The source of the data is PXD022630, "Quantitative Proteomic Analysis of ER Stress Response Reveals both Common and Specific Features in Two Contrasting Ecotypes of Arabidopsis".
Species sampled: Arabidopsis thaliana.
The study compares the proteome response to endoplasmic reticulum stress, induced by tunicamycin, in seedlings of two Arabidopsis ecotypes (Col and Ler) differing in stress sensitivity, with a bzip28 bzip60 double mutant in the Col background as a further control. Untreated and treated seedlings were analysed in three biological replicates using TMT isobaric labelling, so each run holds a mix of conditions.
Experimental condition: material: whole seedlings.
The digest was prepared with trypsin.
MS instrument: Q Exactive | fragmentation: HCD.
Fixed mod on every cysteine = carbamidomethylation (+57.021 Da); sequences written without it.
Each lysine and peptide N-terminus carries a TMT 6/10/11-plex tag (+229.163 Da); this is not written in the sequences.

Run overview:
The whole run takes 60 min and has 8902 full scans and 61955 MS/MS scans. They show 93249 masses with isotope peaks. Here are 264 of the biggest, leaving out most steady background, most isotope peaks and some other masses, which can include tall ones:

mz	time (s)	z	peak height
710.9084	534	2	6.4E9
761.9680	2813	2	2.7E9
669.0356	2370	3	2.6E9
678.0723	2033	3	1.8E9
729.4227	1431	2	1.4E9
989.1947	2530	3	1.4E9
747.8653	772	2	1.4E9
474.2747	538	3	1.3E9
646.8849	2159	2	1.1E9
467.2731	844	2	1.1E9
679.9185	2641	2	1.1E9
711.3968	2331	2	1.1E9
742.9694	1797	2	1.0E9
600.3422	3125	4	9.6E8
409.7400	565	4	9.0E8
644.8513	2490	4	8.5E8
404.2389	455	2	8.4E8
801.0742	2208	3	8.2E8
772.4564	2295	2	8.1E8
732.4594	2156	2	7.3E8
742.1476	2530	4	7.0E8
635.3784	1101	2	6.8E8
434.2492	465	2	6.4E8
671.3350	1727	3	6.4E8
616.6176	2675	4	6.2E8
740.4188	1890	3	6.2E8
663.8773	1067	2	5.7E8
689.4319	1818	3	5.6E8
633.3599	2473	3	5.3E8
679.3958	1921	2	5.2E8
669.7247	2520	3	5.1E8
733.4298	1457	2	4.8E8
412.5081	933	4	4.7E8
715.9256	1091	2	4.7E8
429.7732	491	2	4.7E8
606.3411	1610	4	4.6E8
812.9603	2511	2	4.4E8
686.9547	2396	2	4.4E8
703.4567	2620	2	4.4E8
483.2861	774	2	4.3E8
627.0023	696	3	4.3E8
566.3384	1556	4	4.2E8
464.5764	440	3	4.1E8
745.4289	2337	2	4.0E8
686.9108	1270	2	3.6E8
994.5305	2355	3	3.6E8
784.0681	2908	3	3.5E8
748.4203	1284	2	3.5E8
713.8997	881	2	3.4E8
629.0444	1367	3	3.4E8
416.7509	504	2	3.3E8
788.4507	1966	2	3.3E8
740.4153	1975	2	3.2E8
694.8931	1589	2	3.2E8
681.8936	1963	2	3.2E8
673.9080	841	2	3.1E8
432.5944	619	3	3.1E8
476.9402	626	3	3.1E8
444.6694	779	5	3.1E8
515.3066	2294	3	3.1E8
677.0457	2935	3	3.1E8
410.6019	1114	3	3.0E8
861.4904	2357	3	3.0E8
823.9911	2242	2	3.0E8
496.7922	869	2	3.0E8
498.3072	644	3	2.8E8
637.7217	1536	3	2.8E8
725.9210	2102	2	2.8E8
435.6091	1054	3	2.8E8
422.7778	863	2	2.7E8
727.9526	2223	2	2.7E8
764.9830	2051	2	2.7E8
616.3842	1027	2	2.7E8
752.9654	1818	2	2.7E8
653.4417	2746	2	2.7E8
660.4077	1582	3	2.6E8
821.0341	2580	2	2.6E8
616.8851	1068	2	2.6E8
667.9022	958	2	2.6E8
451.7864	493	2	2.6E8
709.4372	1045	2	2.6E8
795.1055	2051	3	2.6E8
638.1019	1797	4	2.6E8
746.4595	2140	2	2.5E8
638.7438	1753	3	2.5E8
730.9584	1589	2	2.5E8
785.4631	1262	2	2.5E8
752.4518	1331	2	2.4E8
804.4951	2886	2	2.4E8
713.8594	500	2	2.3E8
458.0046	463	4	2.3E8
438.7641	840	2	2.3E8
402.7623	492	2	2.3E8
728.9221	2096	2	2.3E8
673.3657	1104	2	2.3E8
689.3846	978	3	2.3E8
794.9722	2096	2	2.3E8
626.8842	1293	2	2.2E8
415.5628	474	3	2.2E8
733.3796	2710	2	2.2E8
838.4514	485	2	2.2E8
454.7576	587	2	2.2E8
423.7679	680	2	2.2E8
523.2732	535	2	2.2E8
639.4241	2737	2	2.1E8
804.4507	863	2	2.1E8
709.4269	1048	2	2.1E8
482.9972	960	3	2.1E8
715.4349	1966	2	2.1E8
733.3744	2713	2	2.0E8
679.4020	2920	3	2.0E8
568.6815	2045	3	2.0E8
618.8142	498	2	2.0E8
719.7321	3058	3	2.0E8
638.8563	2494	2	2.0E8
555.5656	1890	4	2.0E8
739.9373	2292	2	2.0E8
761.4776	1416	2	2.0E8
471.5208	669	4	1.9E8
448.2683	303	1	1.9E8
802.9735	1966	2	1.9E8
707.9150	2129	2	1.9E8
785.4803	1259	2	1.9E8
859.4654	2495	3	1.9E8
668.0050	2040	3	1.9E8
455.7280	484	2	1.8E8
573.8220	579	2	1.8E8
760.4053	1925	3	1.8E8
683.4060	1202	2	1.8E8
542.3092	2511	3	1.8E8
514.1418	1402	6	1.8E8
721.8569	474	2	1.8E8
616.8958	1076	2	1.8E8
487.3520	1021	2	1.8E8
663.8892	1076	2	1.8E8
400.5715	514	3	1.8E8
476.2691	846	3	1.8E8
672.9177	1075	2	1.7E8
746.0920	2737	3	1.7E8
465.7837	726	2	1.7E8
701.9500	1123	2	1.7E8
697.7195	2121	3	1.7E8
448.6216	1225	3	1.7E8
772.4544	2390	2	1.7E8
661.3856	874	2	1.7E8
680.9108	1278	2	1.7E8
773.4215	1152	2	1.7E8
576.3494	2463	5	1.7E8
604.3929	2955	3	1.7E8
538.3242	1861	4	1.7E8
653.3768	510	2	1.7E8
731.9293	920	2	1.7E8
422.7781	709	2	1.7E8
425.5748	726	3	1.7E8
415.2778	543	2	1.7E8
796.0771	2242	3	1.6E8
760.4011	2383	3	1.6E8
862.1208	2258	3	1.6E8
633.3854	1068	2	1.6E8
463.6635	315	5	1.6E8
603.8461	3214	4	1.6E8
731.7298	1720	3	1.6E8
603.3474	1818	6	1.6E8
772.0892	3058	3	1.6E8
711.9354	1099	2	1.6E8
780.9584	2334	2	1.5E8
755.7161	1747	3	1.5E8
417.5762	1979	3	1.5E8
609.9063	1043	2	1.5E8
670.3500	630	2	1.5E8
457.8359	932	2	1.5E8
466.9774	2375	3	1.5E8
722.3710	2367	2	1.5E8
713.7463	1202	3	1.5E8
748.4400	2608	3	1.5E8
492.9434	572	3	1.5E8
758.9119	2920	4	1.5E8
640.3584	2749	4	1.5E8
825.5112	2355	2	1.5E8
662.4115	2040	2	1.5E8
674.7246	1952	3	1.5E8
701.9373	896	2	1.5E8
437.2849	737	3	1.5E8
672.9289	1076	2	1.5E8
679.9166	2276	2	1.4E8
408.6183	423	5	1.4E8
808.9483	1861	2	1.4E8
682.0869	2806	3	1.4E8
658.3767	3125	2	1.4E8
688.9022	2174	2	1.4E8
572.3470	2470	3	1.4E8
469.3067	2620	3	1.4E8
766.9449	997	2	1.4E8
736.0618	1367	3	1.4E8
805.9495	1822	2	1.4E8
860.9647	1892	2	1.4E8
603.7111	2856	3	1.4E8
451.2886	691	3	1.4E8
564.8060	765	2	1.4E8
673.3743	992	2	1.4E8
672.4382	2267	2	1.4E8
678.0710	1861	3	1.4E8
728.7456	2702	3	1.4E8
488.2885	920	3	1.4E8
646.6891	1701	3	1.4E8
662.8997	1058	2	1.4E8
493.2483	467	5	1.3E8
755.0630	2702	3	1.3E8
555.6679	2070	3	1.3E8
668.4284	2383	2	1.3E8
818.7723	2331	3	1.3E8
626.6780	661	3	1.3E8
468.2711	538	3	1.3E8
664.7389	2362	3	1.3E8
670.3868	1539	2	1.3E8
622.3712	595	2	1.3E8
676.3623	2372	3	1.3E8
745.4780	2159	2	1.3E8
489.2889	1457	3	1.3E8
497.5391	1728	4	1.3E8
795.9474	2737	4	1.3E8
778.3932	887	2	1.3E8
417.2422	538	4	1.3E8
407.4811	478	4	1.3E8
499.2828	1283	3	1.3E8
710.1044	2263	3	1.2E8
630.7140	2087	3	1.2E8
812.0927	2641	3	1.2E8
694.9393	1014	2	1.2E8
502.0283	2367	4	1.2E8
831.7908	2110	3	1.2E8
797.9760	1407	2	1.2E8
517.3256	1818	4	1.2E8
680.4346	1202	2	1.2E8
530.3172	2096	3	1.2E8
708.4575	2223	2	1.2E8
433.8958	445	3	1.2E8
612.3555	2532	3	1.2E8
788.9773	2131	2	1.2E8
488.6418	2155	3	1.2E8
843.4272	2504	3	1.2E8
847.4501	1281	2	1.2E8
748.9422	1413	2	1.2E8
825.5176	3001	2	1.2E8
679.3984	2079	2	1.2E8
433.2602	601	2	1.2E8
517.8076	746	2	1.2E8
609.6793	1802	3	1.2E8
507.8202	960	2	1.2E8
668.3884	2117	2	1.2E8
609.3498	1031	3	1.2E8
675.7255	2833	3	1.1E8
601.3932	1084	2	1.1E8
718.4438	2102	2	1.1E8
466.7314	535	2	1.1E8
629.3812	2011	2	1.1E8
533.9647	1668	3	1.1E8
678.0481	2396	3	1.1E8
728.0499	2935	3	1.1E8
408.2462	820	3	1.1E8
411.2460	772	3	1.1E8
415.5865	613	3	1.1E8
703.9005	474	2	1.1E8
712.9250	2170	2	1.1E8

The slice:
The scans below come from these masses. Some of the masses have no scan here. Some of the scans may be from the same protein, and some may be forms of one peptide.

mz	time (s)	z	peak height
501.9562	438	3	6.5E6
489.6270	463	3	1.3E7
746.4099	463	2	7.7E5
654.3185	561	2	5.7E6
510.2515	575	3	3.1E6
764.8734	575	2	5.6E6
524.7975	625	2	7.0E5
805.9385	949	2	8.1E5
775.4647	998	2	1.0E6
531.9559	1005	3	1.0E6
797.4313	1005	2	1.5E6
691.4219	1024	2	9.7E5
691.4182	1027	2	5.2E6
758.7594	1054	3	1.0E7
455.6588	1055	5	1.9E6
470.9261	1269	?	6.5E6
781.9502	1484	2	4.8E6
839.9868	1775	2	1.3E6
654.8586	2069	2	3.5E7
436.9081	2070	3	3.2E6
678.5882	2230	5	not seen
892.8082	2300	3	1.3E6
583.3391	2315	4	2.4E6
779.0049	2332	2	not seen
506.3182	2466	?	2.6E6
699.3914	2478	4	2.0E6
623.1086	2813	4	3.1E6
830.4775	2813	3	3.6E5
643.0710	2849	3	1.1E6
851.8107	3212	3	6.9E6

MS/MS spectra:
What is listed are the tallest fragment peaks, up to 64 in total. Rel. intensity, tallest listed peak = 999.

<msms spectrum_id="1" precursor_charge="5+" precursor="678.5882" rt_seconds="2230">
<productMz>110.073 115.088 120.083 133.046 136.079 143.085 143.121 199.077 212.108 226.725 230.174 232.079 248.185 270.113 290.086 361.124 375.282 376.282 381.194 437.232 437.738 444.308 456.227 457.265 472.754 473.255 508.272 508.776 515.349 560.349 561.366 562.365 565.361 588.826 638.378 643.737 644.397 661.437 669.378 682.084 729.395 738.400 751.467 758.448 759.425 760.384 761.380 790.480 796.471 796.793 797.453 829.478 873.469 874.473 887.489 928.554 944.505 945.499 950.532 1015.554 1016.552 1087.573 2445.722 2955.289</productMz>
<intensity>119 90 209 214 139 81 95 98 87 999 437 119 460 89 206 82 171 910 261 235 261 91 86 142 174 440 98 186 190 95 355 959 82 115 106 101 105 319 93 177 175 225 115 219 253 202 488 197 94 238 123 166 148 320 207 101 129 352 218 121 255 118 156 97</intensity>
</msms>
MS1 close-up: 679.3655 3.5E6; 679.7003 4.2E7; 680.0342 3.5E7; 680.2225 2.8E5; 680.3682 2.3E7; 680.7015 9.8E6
Suggested sequence: unassigned

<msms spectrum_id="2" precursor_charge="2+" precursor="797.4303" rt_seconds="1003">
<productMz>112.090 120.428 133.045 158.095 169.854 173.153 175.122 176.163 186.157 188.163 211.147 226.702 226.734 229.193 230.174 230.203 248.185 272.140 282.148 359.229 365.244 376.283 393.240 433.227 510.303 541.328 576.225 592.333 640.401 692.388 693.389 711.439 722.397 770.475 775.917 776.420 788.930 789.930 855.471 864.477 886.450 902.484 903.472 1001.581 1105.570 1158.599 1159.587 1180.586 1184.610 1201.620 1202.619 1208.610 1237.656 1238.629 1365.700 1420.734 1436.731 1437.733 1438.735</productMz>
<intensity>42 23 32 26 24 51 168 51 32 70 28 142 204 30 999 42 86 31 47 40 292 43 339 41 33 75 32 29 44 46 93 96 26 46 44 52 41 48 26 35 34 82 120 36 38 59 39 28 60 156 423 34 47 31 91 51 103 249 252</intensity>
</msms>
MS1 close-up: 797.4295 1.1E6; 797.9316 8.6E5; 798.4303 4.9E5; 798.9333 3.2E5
Suggested sequence: YPTTPIVCSGNR
Conf.: 99%
From: Catalase-1 (CAT1, Q96528)
Peak labels: {"175.122": "y1", "433.227": "y4", "902.484": "y8", "1201.620": "y11", "393.240": "b1", "692.388": "b4", "1001.581": "b7", "158.095": "y1-NH3", "272.140": "y2-NH3", "576.225": "y5-NH3", "1184.610": "y11-NH3", "365.244": "a1", "788.930": "p-NH3^2+", "510.303": "int PTTPI", "112.090": "imm R-NH3", "133.045": "imm C(cam)", "230.174": "tag ion"}

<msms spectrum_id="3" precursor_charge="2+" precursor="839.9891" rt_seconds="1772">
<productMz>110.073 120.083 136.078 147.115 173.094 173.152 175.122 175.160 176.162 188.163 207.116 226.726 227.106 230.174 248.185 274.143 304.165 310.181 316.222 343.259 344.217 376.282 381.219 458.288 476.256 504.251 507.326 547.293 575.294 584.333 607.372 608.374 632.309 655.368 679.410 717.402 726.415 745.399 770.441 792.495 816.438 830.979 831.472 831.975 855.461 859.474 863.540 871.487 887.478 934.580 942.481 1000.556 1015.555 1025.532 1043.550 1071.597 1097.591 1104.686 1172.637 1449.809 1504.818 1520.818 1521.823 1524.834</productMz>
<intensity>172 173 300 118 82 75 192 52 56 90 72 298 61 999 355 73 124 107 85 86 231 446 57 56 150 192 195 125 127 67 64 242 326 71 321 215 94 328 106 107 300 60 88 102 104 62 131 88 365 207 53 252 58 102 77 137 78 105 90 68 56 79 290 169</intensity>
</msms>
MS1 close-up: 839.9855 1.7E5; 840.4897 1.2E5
Suggested sequence: NCAGIAAIATMK
Conf.: 99%
From: Homoserine kinase (AT9943_LOCUS6936, A0A7G2E8Y2)
Peak labels: {"376.282": "y1", "507.326": "y2", "608.374": "y3", "679.410": "y4", "792.495": "y5", "863.540": "y6", "934.580": "y7", "1104.686": "y9", "344.217": "b1", "504.251": "b2", "575.294": "b3", "632.309": "b4", "745.399": "b5", "816.438": "b6", "887.478": "b7", "1000.556": "b8", "1071.597": "b9", "1172.637": "b10", "316.222": "a1", "476.256": "a2", "547.293": "a3", "717.402": "a5", "859.474": "a7", "830.979": "p-H2O^2+", "831.472": "p-NH3^2+", "173.094": "int AT", "230.174": "tag ion", "831.975": "p-NH3^2+ M+1"}

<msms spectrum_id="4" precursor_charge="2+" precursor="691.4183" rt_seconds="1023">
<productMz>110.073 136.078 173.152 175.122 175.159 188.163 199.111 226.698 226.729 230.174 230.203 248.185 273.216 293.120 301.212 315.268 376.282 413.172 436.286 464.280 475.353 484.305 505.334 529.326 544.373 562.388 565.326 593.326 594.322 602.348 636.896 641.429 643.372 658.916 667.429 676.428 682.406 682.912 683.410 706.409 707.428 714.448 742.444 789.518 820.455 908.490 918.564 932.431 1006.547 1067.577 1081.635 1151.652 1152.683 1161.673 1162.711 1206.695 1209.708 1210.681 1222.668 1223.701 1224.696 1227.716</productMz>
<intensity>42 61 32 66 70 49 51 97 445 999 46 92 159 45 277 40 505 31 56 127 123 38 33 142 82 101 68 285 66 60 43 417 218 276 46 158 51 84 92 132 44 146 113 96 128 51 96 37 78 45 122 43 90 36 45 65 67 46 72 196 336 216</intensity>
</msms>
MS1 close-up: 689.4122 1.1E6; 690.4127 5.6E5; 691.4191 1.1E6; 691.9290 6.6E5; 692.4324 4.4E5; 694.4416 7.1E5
Suggested sequence: AYELNSVK
Conf.: 50%
Close rivals: AYEINSVK (50%)
These differ only by I and L, which have the same mass.
From: hypothetical protein (AT9943_LOCUS17223, A0A7G2F2E7)
Peak labels, assuming the first: {"376.282": "y1", "475.353": "y2", "562.388": "y3", "676.428": "y4", "789.518": "y5", "918.564": "y6", "1081.635": "y7", "301.212": "b1", "464.280": "b2", "593.326": "b3", "706.409": "b4", "820.455": "b5", "1006.547": "b7", "544.373": "y3-H2O", "273.216": "a1", "436.286": "a2", "565.326": "a3", "682.406": "p-H2O^2+", "682.912": "p-NH3^2+", "136.078": "imm Y", "230.174": "tag ion", "594.322": "b3 M+1", "683.410": "p-NH3^2+ M+1"}

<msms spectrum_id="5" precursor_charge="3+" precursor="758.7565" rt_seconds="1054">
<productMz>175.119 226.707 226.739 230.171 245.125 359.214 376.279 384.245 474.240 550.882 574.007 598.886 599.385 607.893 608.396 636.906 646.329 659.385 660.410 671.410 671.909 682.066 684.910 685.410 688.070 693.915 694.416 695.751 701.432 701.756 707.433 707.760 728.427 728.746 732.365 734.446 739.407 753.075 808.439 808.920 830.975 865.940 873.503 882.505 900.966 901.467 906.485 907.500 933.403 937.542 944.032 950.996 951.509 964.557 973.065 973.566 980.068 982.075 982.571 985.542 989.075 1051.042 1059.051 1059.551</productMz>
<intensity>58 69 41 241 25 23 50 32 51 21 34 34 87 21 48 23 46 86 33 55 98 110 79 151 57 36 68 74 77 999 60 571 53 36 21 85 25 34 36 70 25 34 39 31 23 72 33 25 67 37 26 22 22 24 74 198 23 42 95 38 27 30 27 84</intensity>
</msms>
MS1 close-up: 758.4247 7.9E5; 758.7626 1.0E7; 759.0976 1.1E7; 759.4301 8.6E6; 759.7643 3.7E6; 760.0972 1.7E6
Suggested sequence: EDGEASDKPLDNAVLSR
Conf.: 90%
From: Calcium-dependent protein kinase 3 (CPK3, Q42479)
Peak labels: {"175.119": "y1", "659.385": "y6", "671.410": "y10^2+", "359.214": "b1", "474.240": "b2", "933.403": "b7", "900.966": "b13^2+", "245.125": "y2-NH3", "230.171": "tag ion"}

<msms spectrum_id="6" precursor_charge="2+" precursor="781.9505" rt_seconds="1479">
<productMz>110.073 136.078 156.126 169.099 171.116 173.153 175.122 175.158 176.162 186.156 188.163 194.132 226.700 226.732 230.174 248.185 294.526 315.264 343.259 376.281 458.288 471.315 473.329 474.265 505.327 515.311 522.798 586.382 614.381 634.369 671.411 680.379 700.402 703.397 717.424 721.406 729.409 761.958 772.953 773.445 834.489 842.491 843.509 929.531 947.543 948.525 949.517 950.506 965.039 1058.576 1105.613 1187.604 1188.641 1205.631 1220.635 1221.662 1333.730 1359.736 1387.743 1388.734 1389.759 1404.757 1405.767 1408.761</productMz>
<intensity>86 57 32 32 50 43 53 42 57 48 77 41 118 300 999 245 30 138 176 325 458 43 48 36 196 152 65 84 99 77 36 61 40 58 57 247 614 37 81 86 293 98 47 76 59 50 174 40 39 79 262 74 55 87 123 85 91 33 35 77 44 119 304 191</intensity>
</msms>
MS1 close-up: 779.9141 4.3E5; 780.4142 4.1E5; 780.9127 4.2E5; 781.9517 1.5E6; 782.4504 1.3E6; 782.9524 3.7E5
Suggested sequence: LDGVDISEEK
Conf.: 99%
From: Folylpolyglutamate synthase (FPGS1, F4K2A1)
Peak labels: {"376.281": "y1", "505.327": "y2", "634.369": "y3", "721.406": "y4", "834.489": "y5", "949.517": "y6", "1105.613": "y8", "1220.635": "y9", "343.259": "b1", "458.288": "b2", "515.311": "b3", "614.381": "b4", "729.409": "b5", "842.491": "b6", "929.531": "b7", "1058.576": "b8", "1187.604": "b9", "703.397": "y4-H2O", "315.264": "a1", "586.382": "a4", "772.953": "p-H2O^2+", "773.445": "p-NH3^2+", "230.174": "tag ion", "843.509": "b6 M+1", "950.506": "y6 M+1"}

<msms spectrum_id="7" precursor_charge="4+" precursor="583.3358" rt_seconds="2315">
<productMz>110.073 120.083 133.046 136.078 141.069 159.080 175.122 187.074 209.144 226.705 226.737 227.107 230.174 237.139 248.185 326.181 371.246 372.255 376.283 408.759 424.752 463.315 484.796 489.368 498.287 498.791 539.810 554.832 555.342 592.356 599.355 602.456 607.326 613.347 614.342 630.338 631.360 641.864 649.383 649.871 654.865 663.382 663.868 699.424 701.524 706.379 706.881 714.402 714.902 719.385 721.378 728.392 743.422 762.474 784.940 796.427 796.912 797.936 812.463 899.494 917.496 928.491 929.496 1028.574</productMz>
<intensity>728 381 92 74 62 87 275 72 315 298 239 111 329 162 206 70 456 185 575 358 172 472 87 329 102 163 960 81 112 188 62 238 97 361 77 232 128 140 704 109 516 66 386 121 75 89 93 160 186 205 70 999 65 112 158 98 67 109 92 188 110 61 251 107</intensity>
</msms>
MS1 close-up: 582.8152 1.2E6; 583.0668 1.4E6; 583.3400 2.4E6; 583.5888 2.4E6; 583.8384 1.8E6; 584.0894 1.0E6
Suggested sequence: KNDFDFTELLGESK
Conf.: 99%
From: A_IG002N01.4 protein (A_IG002N01.4, O04604)
Peak labels: {"376.283": "y1", "463.315": "y2", "592.356": "y3", "649.383": "y4", "762.474": "y5", "408.759": "b3^2+", "539.810": "b5^2+", "613.347": "b6^2+", "663.868": "b7^2+", "728.392": "b8^2+", "784.940": "b9^2+", "654.865": "b7-H2O^2+", "719.385": "b8-H2O^2+", "159.080": "int GE-CO", "187.074": "int GE", "120.083": "imm F", "230.174": "tag ion"}

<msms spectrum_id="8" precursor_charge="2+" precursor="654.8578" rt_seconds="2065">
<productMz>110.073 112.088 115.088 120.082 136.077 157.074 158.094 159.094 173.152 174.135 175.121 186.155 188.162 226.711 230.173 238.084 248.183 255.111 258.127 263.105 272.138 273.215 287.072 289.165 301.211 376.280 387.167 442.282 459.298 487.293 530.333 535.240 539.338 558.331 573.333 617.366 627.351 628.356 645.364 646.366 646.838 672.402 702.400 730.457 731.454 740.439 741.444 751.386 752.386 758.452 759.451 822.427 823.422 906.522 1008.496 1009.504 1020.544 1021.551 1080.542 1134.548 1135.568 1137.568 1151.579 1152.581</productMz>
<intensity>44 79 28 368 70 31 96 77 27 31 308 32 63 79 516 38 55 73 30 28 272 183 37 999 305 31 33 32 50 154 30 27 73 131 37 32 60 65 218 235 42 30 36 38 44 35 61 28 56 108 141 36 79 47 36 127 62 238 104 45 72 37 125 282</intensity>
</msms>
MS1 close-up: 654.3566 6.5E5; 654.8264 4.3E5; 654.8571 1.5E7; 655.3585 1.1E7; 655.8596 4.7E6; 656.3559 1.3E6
Suggested sequence: AWASLFDNR
Conf.: 99%
From: ATPase 1, plasma membrane-type (AHA1, P20649)
Peak labels: {"175.121": "y1", "289.165": "y2", "751.386": "y6", "822.427": "y7", "1008.496": "y8", "301.211": "b1", "487.293": "b2", "558.331": "b3", "645.364": "b4", "758.452": "b5", "1020.544": "b7", "158.094": "y1-NH3", "272.138": "y2-NH3", "387.167": "y3-NH3", "627.351": "b4-H2O", "740.439": "b5-H2O", "273.215": "a1", "459.298": "a2", "530.333": "a3", "617.366": "a4", "730.457": "a5", "258.127": "int WA", "263.105": "int FD", "112.088": "imm R-NH3", "120.082": "imm F", "159.094": "imm W", "230.173": "tag ion"}

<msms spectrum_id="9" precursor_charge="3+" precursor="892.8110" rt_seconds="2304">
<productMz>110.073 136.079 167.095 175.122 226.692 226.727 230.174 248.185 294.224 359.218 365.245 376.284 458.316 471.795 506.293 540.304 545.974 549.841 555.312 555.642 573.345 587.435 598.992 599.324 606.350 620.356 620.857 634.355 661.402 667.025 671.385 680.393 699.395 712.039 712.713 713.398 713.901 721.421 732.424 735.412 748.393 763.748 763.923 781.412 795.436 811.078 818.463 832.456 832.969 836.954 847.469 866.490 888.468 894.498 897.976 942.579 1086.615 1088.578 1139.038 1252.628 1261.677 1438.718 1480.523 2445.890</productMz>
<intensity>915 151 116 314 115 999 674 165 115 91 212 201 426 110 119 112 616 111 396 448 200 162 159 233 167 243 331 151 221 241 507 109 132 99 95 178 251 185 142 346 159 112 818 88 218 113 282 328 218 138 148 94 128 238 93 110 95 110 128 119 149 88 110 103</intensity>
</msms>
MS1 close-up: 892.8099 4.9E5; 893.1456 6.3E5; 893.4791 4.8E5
Suggested sequence: not identified

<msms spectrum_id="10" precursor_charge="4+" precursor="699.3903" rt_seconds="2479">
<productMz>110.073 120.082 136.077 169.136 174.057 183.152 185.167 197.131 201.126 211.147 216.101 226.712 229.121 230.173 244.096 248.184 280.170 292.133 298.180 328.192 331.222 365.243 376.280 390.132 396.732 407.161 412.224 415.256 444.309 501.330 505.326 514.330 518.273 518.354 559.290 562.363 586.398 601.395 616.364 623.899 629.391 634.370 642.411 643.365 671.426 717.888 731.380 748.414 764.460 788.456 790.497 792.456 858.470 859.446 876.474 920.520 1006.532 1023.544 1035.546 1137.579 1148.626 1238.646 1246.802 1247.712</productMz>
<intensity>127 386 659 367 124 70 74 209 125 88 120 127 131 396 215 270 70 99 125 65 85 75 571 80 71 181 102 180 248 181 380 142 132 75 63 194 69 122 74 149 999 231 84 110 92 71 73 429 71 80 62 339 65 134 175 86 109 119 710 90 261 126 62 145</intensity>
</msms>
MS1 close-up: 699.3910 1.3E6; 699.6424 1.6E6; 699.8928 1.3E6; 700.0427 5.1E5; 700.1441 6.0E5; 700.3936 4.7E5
Suggested sequence: TIGQYQDLVIPVTNFQNEEK
Conf.: 99%
From: Large ribosomal subunit protein uL4m (At2g20060, A0A654EZG3)
Peak labels: {"376.280": "y1", "505.326": "y2", "634.370": "y3", "748.414": "y4", "876.474": "y5", "1023.544": "y6", "1137.579": "y7", "1238.646": "y8", "717.888": "y10^2+", "331.222": "b1", "444.309": "b2", "501.330": "b3", "629.391": "b4", "792.456": "b5", "920.520": "b6", "1035.546": "b7", "1148.626": "b8", "616.364": "y3-H2O", "858.470": "y5-H2O", "859.446": "y5-NH3", "601.395": "a4", "764.460": "a5", "169.136": "int PV-CO", "183.152": "int IP-CO", "197.131": "int PV", "201.126": "int VT", "211.147": "int IP", "216.101": "int TN", "229.121": "int DL", "244.096": "int QD", "280.170": "int PVT-H2O", "292.133": "int QY", "298.180": "int PVT", "328.192": "int DLV", "407.161": "int YQD", "412.224": "int PVTN", "559.290": "int PVTNF", "120.082": "imm F", "136.077": "imm Y", "230.173": "tag ion"}

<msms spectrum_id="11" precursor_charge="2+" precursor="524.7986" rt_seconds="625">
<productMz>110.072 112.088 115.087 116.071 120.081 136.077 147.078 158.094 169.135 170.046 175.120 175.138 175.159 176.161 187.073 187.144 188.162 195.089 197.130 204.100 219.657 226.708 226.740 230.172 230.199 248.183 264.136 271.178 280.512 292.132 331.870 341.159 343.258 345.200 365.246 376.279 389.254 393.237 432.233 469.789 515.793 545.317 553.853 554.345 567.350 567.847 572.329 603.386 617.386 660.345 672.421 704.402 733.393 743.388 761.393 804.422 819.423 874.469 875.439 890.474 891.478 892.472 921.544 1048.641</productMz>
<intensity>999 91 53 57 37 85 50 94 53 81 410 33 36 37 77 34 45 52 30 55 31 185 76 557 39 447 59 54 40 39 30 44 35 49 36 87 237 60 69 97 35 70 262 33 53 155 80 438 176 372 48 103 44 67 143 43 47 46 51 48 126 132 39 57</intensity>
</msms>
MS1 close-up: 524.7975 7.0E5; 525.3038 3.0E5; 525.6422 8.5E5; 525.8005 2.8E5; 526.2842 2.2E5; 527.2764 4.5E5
Suggested sequence: DSIDTIR
Conf.: 95%
From: Serpin-Z10 (At2g25240, Q9SIR9)
Peak labels: {"175.120": "y1", "389.254": "y3", "704.402": "y6", "345.200": "b1", "432.233": "b2", "545.317": "b3", "660.345": "b4", "761.393": "b5", "158.094": "y1-NH3", "271.178": "y2-NH3", "743.388": "b5-H2O", "733.393": "a5", "515.793": "p-H2O^2+", "112.088": "imm R-NH3", "230.172": "tag ion"}

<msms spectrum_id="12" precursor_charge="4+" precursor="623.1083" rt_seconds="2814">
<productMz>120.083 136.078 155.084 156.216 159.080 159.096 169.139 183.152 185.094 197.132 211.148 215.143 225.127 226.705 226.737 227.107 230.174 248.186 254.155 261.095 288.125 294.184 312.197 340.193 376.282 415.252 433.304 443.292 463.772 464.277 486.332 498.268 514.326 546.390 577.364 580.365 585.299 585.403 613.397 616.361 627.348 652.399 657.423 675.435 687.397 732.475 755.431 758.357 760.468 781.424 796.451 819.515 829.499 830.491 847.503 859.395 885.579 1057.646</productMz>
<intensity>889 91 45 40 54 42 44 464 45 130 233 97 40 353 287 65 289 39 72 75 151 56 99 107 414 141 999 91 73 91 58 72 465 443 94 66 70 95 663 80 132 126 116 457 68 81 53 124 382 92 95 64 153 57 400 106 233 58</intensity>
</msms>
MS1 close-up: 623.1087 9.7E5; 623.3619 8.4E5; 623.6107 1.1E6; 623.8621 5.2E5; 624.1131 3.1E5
Suggested sequence: GVGAVFSPITGEMEPIEIGK
Conf.: 99%
From: Uncharacterized protein At2g44760 (O80515)
Peak labels: {"376.282": "y1", "433.304": "y2", "546.390": "y3", "675.435": "y4", "885.579": "y6", "443.292": "b3", "514.326": "b4", "613.397": "b5", "760.468": "b6", "847.503": "b7", "1057.646": "b9", "657.423": "y4-H2O", "829.499": "b7-H2O", "486.332": "a4", "585.403": "a5", "732.475": "a6", "819.515": "a7", "159.080": "int TG", "183.152": "int PI-CO", "185.094": "int SP", "197.132": "int IT-H2O", "211.148": "int PI", "215.143": "int IT", "227.107": "int EP", "261.095": "int EM", "288.125": "int TGE", "294.184": "int PIT-H2O", "312.197": "int PIT", "340.193": "int EPI", "498.268": "int PITGE", "120.083": "imm F", "230.174": "tag ion", "830.491": "b7-H2O M+1"}

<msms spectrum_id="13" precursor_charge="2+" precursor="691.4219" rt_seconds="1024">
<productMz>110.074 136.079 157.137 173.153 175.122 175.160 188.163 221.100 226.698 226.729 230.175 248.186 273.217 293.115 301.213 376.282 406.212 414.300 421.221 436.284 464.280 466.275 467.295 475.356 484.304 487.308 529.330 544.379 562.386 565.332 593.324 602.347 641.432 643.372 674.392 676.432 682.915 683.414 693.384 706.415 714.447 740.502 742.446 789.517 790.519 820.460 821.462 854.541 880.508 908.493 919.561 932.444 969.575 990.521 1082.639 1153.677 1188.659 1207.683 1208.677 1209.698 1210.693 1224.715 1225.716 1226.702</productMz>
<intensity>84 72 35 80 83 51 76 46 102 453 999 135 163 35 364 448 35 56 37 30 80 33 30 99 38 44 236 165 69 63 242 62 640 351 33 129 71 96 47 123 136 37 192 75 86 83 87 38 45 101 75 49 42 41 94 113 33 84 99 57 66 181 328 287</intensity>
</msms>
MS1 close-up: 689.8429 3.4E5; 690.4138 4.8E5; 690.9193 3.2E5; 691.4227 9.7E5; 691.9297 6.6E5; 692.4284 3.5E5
Suggested sequence: AYELNSVK
Conf.: 50%
Close rivals: AYEINSVK (50%)
These differ only by I and L, which have the same mass.
From: hypothetical protein (AT9943_LOCUS17223, A0A7G2F2E7)
Peak labels, assuming the first: {"376.282": "y1", "475.356": "y2", "562.386": "y3", "676.432": "y4", "789.517": "y5", "301.213": "b1", "464.280": "b2", "593.324": "b3", "706.415": "b4", "820.460": "b5", "544.379": "y3-H2O", "273.217": "a1", "436.284": "a2", "565.332": "a3", "136.079": "imm Y", "230.175": "tag ion", "821.462": "b5 M+1"}

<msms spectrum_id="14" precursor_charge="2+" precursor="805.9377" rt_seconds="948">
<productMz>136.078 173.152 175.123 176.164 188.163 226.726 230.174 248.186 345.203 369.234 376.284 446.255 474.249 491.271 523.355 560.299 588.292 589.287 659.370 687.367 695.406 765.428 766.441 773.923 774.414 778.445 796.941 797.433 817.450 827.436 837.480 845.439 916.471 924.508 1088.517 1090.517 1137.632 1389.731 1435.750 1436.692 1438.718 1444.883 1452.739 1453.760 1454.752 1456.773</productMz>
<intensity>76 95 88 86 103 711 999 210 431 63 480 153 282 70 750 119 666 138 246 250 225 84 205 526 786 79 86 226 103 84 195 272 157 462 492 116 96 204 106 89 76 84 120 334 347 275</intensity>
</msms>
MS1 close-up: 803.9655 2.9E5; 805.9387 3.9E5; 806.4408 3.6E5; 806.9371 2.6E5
Suggested sequence: DENVSAAGDFK
Conf.: 99%
From: Chaperone protein dnaJ 13 (ATJ13, Q39079)
Peak labels: {"376.284": "y1", "523.355": "y2", "695.406": "y4", "766.441": "y5", "837.480": "y6", "924.508": "y7", "1137.632": "y9", "345.203": "b1", "474.249": "b2", "588.292": "b3", "687.367": "b4", "845.439": "b6", "916.471": "b7", "1088.517": "b9", "827.436": "b6-H2O", "446.255": "a2", "560.299": "a3", "659.370": "a4", "817.450": "a6", "796.941": "p-H2O^2+", "797.433": "p-NH3^2+", "230.174": "tag ion", "589.287": "b3 M+1"}

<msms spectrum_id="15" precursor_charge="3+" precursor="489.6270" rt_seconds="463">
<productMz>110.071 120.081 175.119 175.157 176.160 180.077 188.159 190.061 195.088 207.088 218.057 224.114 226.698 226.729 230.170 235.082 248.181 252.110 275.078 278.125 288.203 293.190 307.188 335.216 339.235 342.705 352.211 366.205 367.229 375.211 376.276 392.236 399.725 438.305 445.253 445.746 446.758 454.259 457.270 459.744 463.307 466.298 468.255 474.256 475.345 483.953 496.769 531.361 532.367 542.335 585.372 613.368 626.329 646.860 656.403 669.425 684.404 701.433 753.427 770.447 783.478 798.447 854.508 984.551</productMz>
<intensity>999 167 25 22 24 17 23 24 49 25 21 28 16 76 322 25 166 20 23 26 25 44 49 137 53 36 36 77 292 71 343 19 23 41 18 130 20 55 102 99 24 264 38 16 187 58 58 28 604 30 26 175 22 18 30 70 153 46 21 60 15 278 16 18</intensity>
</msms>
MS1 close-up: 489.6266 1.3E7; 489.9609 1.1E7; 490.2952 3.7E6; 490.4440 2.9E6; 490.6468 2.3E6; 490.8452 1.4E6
Suggested sequence: HVFANHGVK
Conf.: 90%
From: Dihydrolipoyl dehydrogenase 2, mitochondrial (LPD2, Q9M5K2)
Peak labels: {"376.276": "y1", "475.345": "y2", "532.367": "y3", "669.425": "y4", "335.216": "y4^2+", "392.236": "y5^2+", "854.508": "y6", "367.229": "b1", "466.298": "b2", "613.368": "b3", "307.188": "b3^2+", "684.404": "b4", "342.705": "b4^2+", "798.447": "b5", "399.725": "b5^2+", "468.255": "b6^2+", "496.769": "b7^2+", "984.551": "y7-NH3", "459.744": "b6-NH3^2+", "339.235": "a1", "438.305": "a2", "585.372": "a3", "656.403": "a4", "770.447": "a5", "483.953": "p-NH3^3+", "195.088": "int HG", "224.114": "int NH-CO", "252.110": "int NH", "110.071": "imm H", "120.081": "imm F", "230.170": "tag ion"}

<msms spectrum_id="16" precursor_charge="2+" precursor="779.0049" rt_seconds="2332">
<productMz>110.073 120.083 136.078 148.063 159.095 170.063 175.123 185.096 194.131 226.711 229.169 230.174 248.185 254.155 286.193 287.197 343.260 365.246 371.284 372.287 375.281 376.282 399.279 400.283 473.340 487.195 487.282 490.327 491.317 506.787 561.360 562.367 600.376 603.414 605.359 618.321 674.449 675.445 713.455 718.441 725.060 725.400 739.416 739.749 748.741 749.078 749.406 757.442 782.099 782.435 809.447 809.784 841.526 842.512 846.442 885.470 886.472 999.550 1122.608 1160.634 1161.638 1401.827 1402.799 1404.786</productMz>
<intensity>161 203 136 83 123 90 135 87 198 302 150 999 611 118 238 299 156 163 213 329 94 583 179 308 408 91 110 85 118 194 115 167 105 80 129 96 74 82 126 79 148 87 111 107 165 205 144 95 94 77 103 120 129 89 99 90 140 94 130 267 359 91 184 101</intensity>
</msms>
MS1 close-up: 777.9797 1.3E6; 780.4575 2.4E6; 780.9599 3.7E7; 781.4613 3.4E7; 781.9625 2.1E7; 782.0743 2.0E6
Suggested sequence: EQLLQILNK
Conf.: 90%
From: Squamosa promoter-binding-like protein 16 (SPL16, Q700C2) (or a close relative)
Peak labels: {"376.282": "y1", "490.327": "y2", "603.414": "y3", "487.282": "b2", "600.376": "b3", "713.455": "b4", "841.526": "b5", "230.174": "tag ion"}

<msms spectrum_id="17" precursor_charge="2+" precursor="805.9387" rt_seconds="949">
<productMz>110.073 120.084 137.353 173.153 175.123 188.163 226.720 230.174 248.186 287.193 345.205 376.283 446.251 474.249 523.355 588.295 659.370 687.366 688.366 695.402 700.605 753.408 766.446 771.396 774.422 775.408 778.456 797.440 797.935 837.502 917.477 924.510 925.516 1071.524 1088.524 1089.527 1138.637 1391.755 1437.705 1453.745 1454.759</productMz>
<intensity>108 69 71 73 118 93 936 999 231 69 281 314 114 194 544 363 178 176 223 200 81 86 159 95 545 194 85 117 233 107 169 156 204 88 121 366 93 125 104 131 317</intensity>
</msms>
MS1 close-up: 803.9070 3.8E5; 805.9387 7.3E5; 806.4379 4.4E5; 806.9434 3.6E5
The same precursor as scan 14 and at about the same time. Recurring here: that scan's b3, b4, b9, y1, y2, y4, y5 and y7.
Suggested sequence: DENVSAAGDFK
Conf.: 99%
From: Chaperone protein dnaJ 13 (ATJ13, Q39079)
Peak labels: {"376.283": "y1", "523.355": "y2", "695.402": "y4", "766.446": "y5", "924.510": "y7", "345.205": "b1", "474.249": "b2", "588.295": "b3", "687.366": "b4", "1088.524": "b9", "446.251": "a2", "659.370": "a4", "120.084": "imm F", "230.174": "tag ion"}

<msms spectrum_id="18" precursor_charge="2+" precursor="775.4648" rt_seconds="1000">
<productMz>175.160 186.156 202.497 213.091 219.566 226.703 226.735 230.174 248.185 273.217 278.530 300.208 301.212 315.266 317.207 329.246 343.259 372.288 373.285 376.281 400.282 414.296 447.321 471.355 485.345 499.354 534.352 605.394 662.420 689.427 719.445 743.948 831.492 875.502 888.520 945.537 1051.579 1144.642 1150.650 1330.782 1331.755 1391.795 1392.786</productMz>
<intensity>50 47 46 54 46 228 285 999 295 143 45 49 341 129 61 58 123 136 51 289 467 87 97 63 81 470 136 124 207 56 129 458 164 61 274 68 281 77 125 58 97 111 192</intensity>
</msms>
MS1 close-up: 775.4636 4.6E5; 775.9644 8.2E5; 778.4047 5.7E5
Suggested sequence: AVVYGPEASAK
Conf.: 99%
From: Calmodulin-binding protein 60 B (CBP60B, Q9FKL6)
Peak labels: {"376.281": "y1", "447.321": "y2", "534.352": "y3", "605.394": "y4", "831.492": "y6", "888.520": "y7", "1051.579": "y8", "1150.650": "y9", "301.212": "b1", "400.282": "b2", "499.354": "b3", "662.420": "b4", "719.445": "b5", "945.537": "b7", "273.217": "a1", "372.288": "a2", "471.355": "a3", "230.174": "tag ion", "373.285": "a2 M+1"}

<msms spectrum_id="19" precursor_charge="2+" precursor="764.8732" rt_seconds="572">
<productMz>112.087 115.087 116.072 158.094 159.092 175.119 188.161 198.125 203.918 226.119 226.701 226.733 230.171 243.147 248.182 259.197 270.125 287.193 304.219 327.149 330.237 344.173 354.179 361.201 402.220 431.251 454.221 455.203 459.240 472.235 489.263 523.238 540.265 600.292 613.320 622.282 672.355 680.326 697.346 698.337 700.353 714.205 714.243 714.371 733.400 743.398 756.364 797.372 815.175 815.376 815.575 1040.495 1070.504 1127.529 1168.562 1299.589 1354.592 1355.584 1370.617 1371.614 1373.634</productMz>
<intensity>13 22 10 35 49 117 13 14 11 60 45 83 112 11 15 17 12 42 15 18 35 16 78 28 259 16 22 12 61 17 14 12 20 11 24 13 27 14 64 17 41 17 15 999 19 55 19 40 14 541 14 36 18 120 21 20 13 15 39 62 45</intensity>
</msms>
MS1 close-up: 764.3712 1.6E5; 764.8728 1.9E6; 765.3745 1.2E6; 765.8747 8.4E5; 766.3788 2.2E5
Suggested sequence: GDGPGSDPQQWR
Conf.: 90%
From: hypothetical protein (AT9943_LOCUS17223, A0A7G2F2E7)
Peak labels: {"175.119": "y1", "361.201": "y2", "489.263": "y3", "714.371": "y5", "1070.504": "y9", "1127.529": "y10", "287.193": "b1", "402.220": "b2", "459.240": "b3", "613.320": "b5", "700.353": "b6", "815.376": "b7", "1040.495": "b9", "1168.562": "b10", "158.094": "y1-NH3", "344.173": "y2-NH3", "472.235": "y3-NH3", "600.292": "y4-NH3", "697.346": "y5-NH3", "797.372": "b7-H2O", "259.197": "a1", "431.251": "a3", "672.355": "a6", "756.364": "p-NH3^2+", "198.125": "int PQ-CO", "226.119": "int PQ", "354.179": "int PQQ", "540.265": "int PQQW", "112.087": "imm R-NH3", "159.092": "imm W", "230.171": "tag ion"}

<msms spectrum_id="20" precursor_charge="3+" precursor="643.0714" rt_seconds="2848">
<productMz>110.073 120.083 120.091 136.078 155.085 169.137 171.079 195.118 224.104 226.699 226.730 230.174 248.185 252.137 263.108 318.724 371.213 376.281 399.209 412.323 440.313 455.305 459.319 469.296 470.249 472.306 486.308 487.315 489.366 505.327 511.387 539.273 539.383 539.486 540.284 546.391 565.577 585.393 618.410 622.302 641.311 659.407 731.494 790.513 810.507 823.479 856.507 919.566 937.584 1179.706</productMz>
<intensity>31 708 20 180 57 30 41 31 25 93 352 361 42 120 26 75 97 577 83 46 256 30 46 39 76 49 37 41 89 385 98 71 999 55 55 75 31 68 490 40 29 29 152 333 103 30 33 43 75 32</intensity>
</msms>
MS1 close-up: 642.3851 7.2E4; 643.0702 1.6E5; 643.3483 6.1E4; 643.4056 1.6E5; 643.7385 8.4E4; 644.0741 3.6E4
Suggested sequence: PLVPPGFASTILEK
Conf.: 99%
From: A_IG002N01.4 protein (A_IG002N01.4, O04604)
Peak labels: {"376.281": "y1", "505.327": "y2", "618.410": "y3", "731.494": "y4", "440.313": "b2", "539.383": "b3", "790.513": "b6", "937.584": "b7", "487.315": "y2-H2O", "511.387": "a3", "155.085": "int PG", "195.118": "int PP", "252.137": "int PPG", "399.209": "int PPGF", "470.249": "int PPGFA", "120.083": "imm F", "230.174": "tag ion"}

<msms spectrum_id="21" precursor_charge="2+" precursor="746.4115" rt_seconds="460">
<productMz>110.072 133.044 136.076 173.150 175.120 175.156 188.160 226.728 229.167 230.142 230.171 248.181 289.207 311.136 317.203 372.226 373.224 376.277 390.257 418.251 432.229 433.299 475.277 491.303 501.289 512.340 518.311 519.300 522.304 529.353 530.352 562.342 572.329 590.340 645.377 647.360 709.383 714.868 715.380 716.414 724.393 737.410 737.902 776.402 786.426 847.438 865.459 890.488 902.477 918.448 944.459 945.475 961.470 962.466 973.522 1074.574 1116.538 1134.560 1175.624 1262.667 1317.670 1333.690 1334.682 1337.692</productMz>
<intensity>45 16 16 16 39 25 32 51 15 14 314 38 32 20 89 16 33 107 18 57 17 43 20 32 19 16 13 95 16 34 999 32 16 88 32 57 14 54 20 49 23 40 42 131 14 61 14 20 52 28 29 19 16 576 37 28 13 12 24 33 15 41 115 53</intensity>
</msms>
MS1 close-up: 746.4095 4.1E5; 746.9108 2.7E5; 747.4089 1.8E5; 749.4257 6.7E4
Suggested sequence: STTAGEADPGK
Conf.: 99%
From: A_IG002N01.4 protein (A_IG002N01.4, O04604)
Peak labels: {"376.277": "y1", "433.299": "y2", "530.352": "y3", "645.377": "y4", "716.414": "y5", "902.477": "y7", "973.522": "y8", "1074.574": "y9", "1175.624": "y10", "317.203": "b1", "418.251": "b2", "519.300": "b3", "590.340": "b4", "647.360": "b5", "776.402": "b6", "847.438": "b7", "962.466": "b8", "1116.538": "b10", "512.340": "y3-H2O", "501.289": "b3-H2O", "572.329": "b4-H2O", "944.459": "b8-H2O", "289.207": "a1", "390.257": "a2", "491.303": "a3", "562.342": "a4", "737.410": "p-H2O^2+", "737.902": "p-NH3^2+", "230.171": "tag ion", "945.475": "b8-H2O M+1"}

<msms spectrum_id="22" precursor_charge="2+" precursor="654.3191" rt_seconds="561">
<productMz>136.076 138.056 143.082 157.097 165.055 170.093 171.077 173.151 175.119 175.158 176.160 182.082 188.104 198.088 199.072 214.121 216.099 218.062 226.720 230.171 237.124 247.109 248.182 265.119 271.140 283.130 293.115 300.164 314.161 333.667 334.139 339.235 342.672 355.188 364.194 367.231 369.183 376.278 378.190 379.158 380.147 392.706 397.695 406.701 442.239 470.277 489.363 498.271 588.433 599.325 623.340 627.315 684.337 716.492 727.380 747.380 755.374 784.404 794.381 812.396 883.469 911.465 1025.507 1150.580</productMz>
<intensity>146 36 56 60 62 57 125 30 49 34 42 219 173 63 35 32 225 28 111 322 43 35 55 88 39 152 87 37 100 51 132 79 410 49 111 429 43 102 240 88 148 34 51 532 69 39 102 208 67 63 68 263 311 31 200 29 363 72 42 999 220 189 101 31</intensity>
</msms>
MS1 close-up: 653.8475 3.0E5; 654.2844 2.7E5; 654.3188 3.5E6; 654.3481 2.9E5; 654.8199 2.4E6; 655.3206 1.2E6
Suggested sequence: HMEGAGVNTY
Conf.: 90%
From: Catalase-1 (CAT1, Q96528)
Peak labels: {"182.082": "y1", "283.130": "y2", "367.231": "b1", "498.271": "b2", "627.315": "b3", "684.337": "b4", "755.374": "b5", "378.190": "b5^2+", "812.396": "b6", "406.701": "b6^2+", "911.465": "b7", "1025.507": "b8", "265.119": "y2-H2O", "379.158": "y3-H2O", "380.147": "y3-NH3", "369.183": "b5-H2O^2+", "794.381": "b6-H2O", "397.695": "b6-H2O^2+", "339.235": "a1", "470.277": "a2", "599.325": "a3", "727.380": "a5", "784.404": "a6", "883.469": "a7", "157.097": "int GV", "188.104": "int NT-CO", "198.088": "int NT-H2O", "214.121": "int VN", "216.099": "int NT", "271.140": "int GVN", "136.076": "imm Y", "230.171": "tag ion"}

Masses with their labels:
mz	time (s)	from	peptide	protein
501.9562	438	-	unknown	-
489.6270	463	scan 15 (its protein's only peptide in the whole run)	HVFANHGVK	LPD2 (rests on one peptide)
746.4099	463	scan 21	STTAGEADPGK	A_IG002N01.4 protein (O04604)
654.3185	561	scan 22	HMEGAGVNTY	CAT1
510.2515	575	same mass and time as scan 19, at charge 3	GDGPGSDPQQWR	hypothetical protein (A0A7G2F2E7)
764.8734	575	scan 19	GDGPGSDPQQWR	hypothetical protein (A0A7G2F2E7)
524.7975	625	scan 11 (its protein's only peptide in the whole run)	DSIDTIR	At2g25240 (rests on one peptide)
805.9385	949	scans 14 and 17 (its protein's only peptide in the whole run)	DENVSAAGDFK	ATJ13 (rests on one peptide)
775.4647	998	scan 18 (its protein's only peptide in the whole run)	AVVYGPEASAK	CBP60B (rests on one peptide)
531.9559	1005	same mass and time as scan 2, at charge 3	YPTTPIVCSGNR	CAT1
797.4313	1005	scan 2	YPTTPIVCSGNR	CAT1
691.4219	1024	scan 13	AYELNSVK (I or L uncertain)	hypothetical protein (A0A7G2F2E7)
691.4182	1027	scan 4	AYELNSVK (I or L uncertain)	hypothetical protein (A0A7G2F2E7)
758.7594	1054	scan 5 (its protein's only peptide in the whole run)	EDGEASDKPLDNAVLSR	CPK3 (rests on one peptide)
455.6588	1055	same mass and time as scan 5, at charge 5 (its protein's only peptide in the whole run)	EDGEASDKPLDNAVLSR	CPK3 (rests on one peptide)
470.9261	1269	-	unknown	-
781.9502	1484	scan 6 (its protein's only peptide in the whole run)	LDGVDISEEK	FPGS1 (rests on one peptide)
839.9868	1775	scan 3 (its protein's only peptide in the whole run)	NCAGIAAIATMK	Homoserine kinase (A0A7G2E8Y2) (rests on one peptide)
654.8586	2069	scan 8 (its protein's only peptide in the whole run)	AWASLFDNR	AHA1 (rests on one peptide)
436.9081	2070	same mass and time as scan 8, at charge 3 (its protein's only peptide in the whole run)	AWASLFDNR	AHA1 (rests on one peptide)
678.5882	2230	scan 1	unknown	-
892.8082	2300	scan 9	unknown	-
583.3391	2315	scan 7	KNDFDFTELLGESK	A_IG002N01.4 protein (O04604)
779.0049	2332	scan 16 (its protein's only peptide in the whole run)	EQLLQILNK	SPL16 (or a close relative) (rests on one peptide)
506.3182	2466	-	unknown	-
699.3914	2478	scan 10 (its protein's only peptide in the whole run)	TIGQYQDLVIPVTNFQNEEK	Large ribosomal subunit protein uL4m (A0A654EZG3) (rests on one peptide)
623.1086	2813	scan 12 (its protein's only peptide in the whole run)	GVGAVFSPITGEMEPIEIGK	Uncharacterized protein At2g44760 (O80515) (rests on one peptide)
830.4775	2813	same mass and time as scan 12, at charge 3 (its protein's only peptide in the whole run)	GVGAVFSPITGEMEPIEIGK	Uncharacterized protein At2g44760 (O80515) (rests on one peptide)
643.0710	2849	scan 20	PLVPPGFASTILEK	A_IG002N01.4 protein (O04604)
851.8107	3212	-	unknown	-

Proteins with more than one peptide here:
- Scans 2 and 22: 2 peptides of Catalase-1 (CAT1, Q96528). These scans cover residues 201-210 and 406-417 of its 492 residues.
- Scans 4, 13 and 19: 2 peptides of hypothetical protein (AT9943_LOCUS17223, A0A7G2F2E7). These scans cover residues 320-339 of its 348 residues.
- Scans 7, 20 and 21: 3 peptides of A_IG002N01.4 protein (A_IG002N01.4, O04604). These scans cover residues 319-332, 367-380 and 690-700 of its 1028 residues.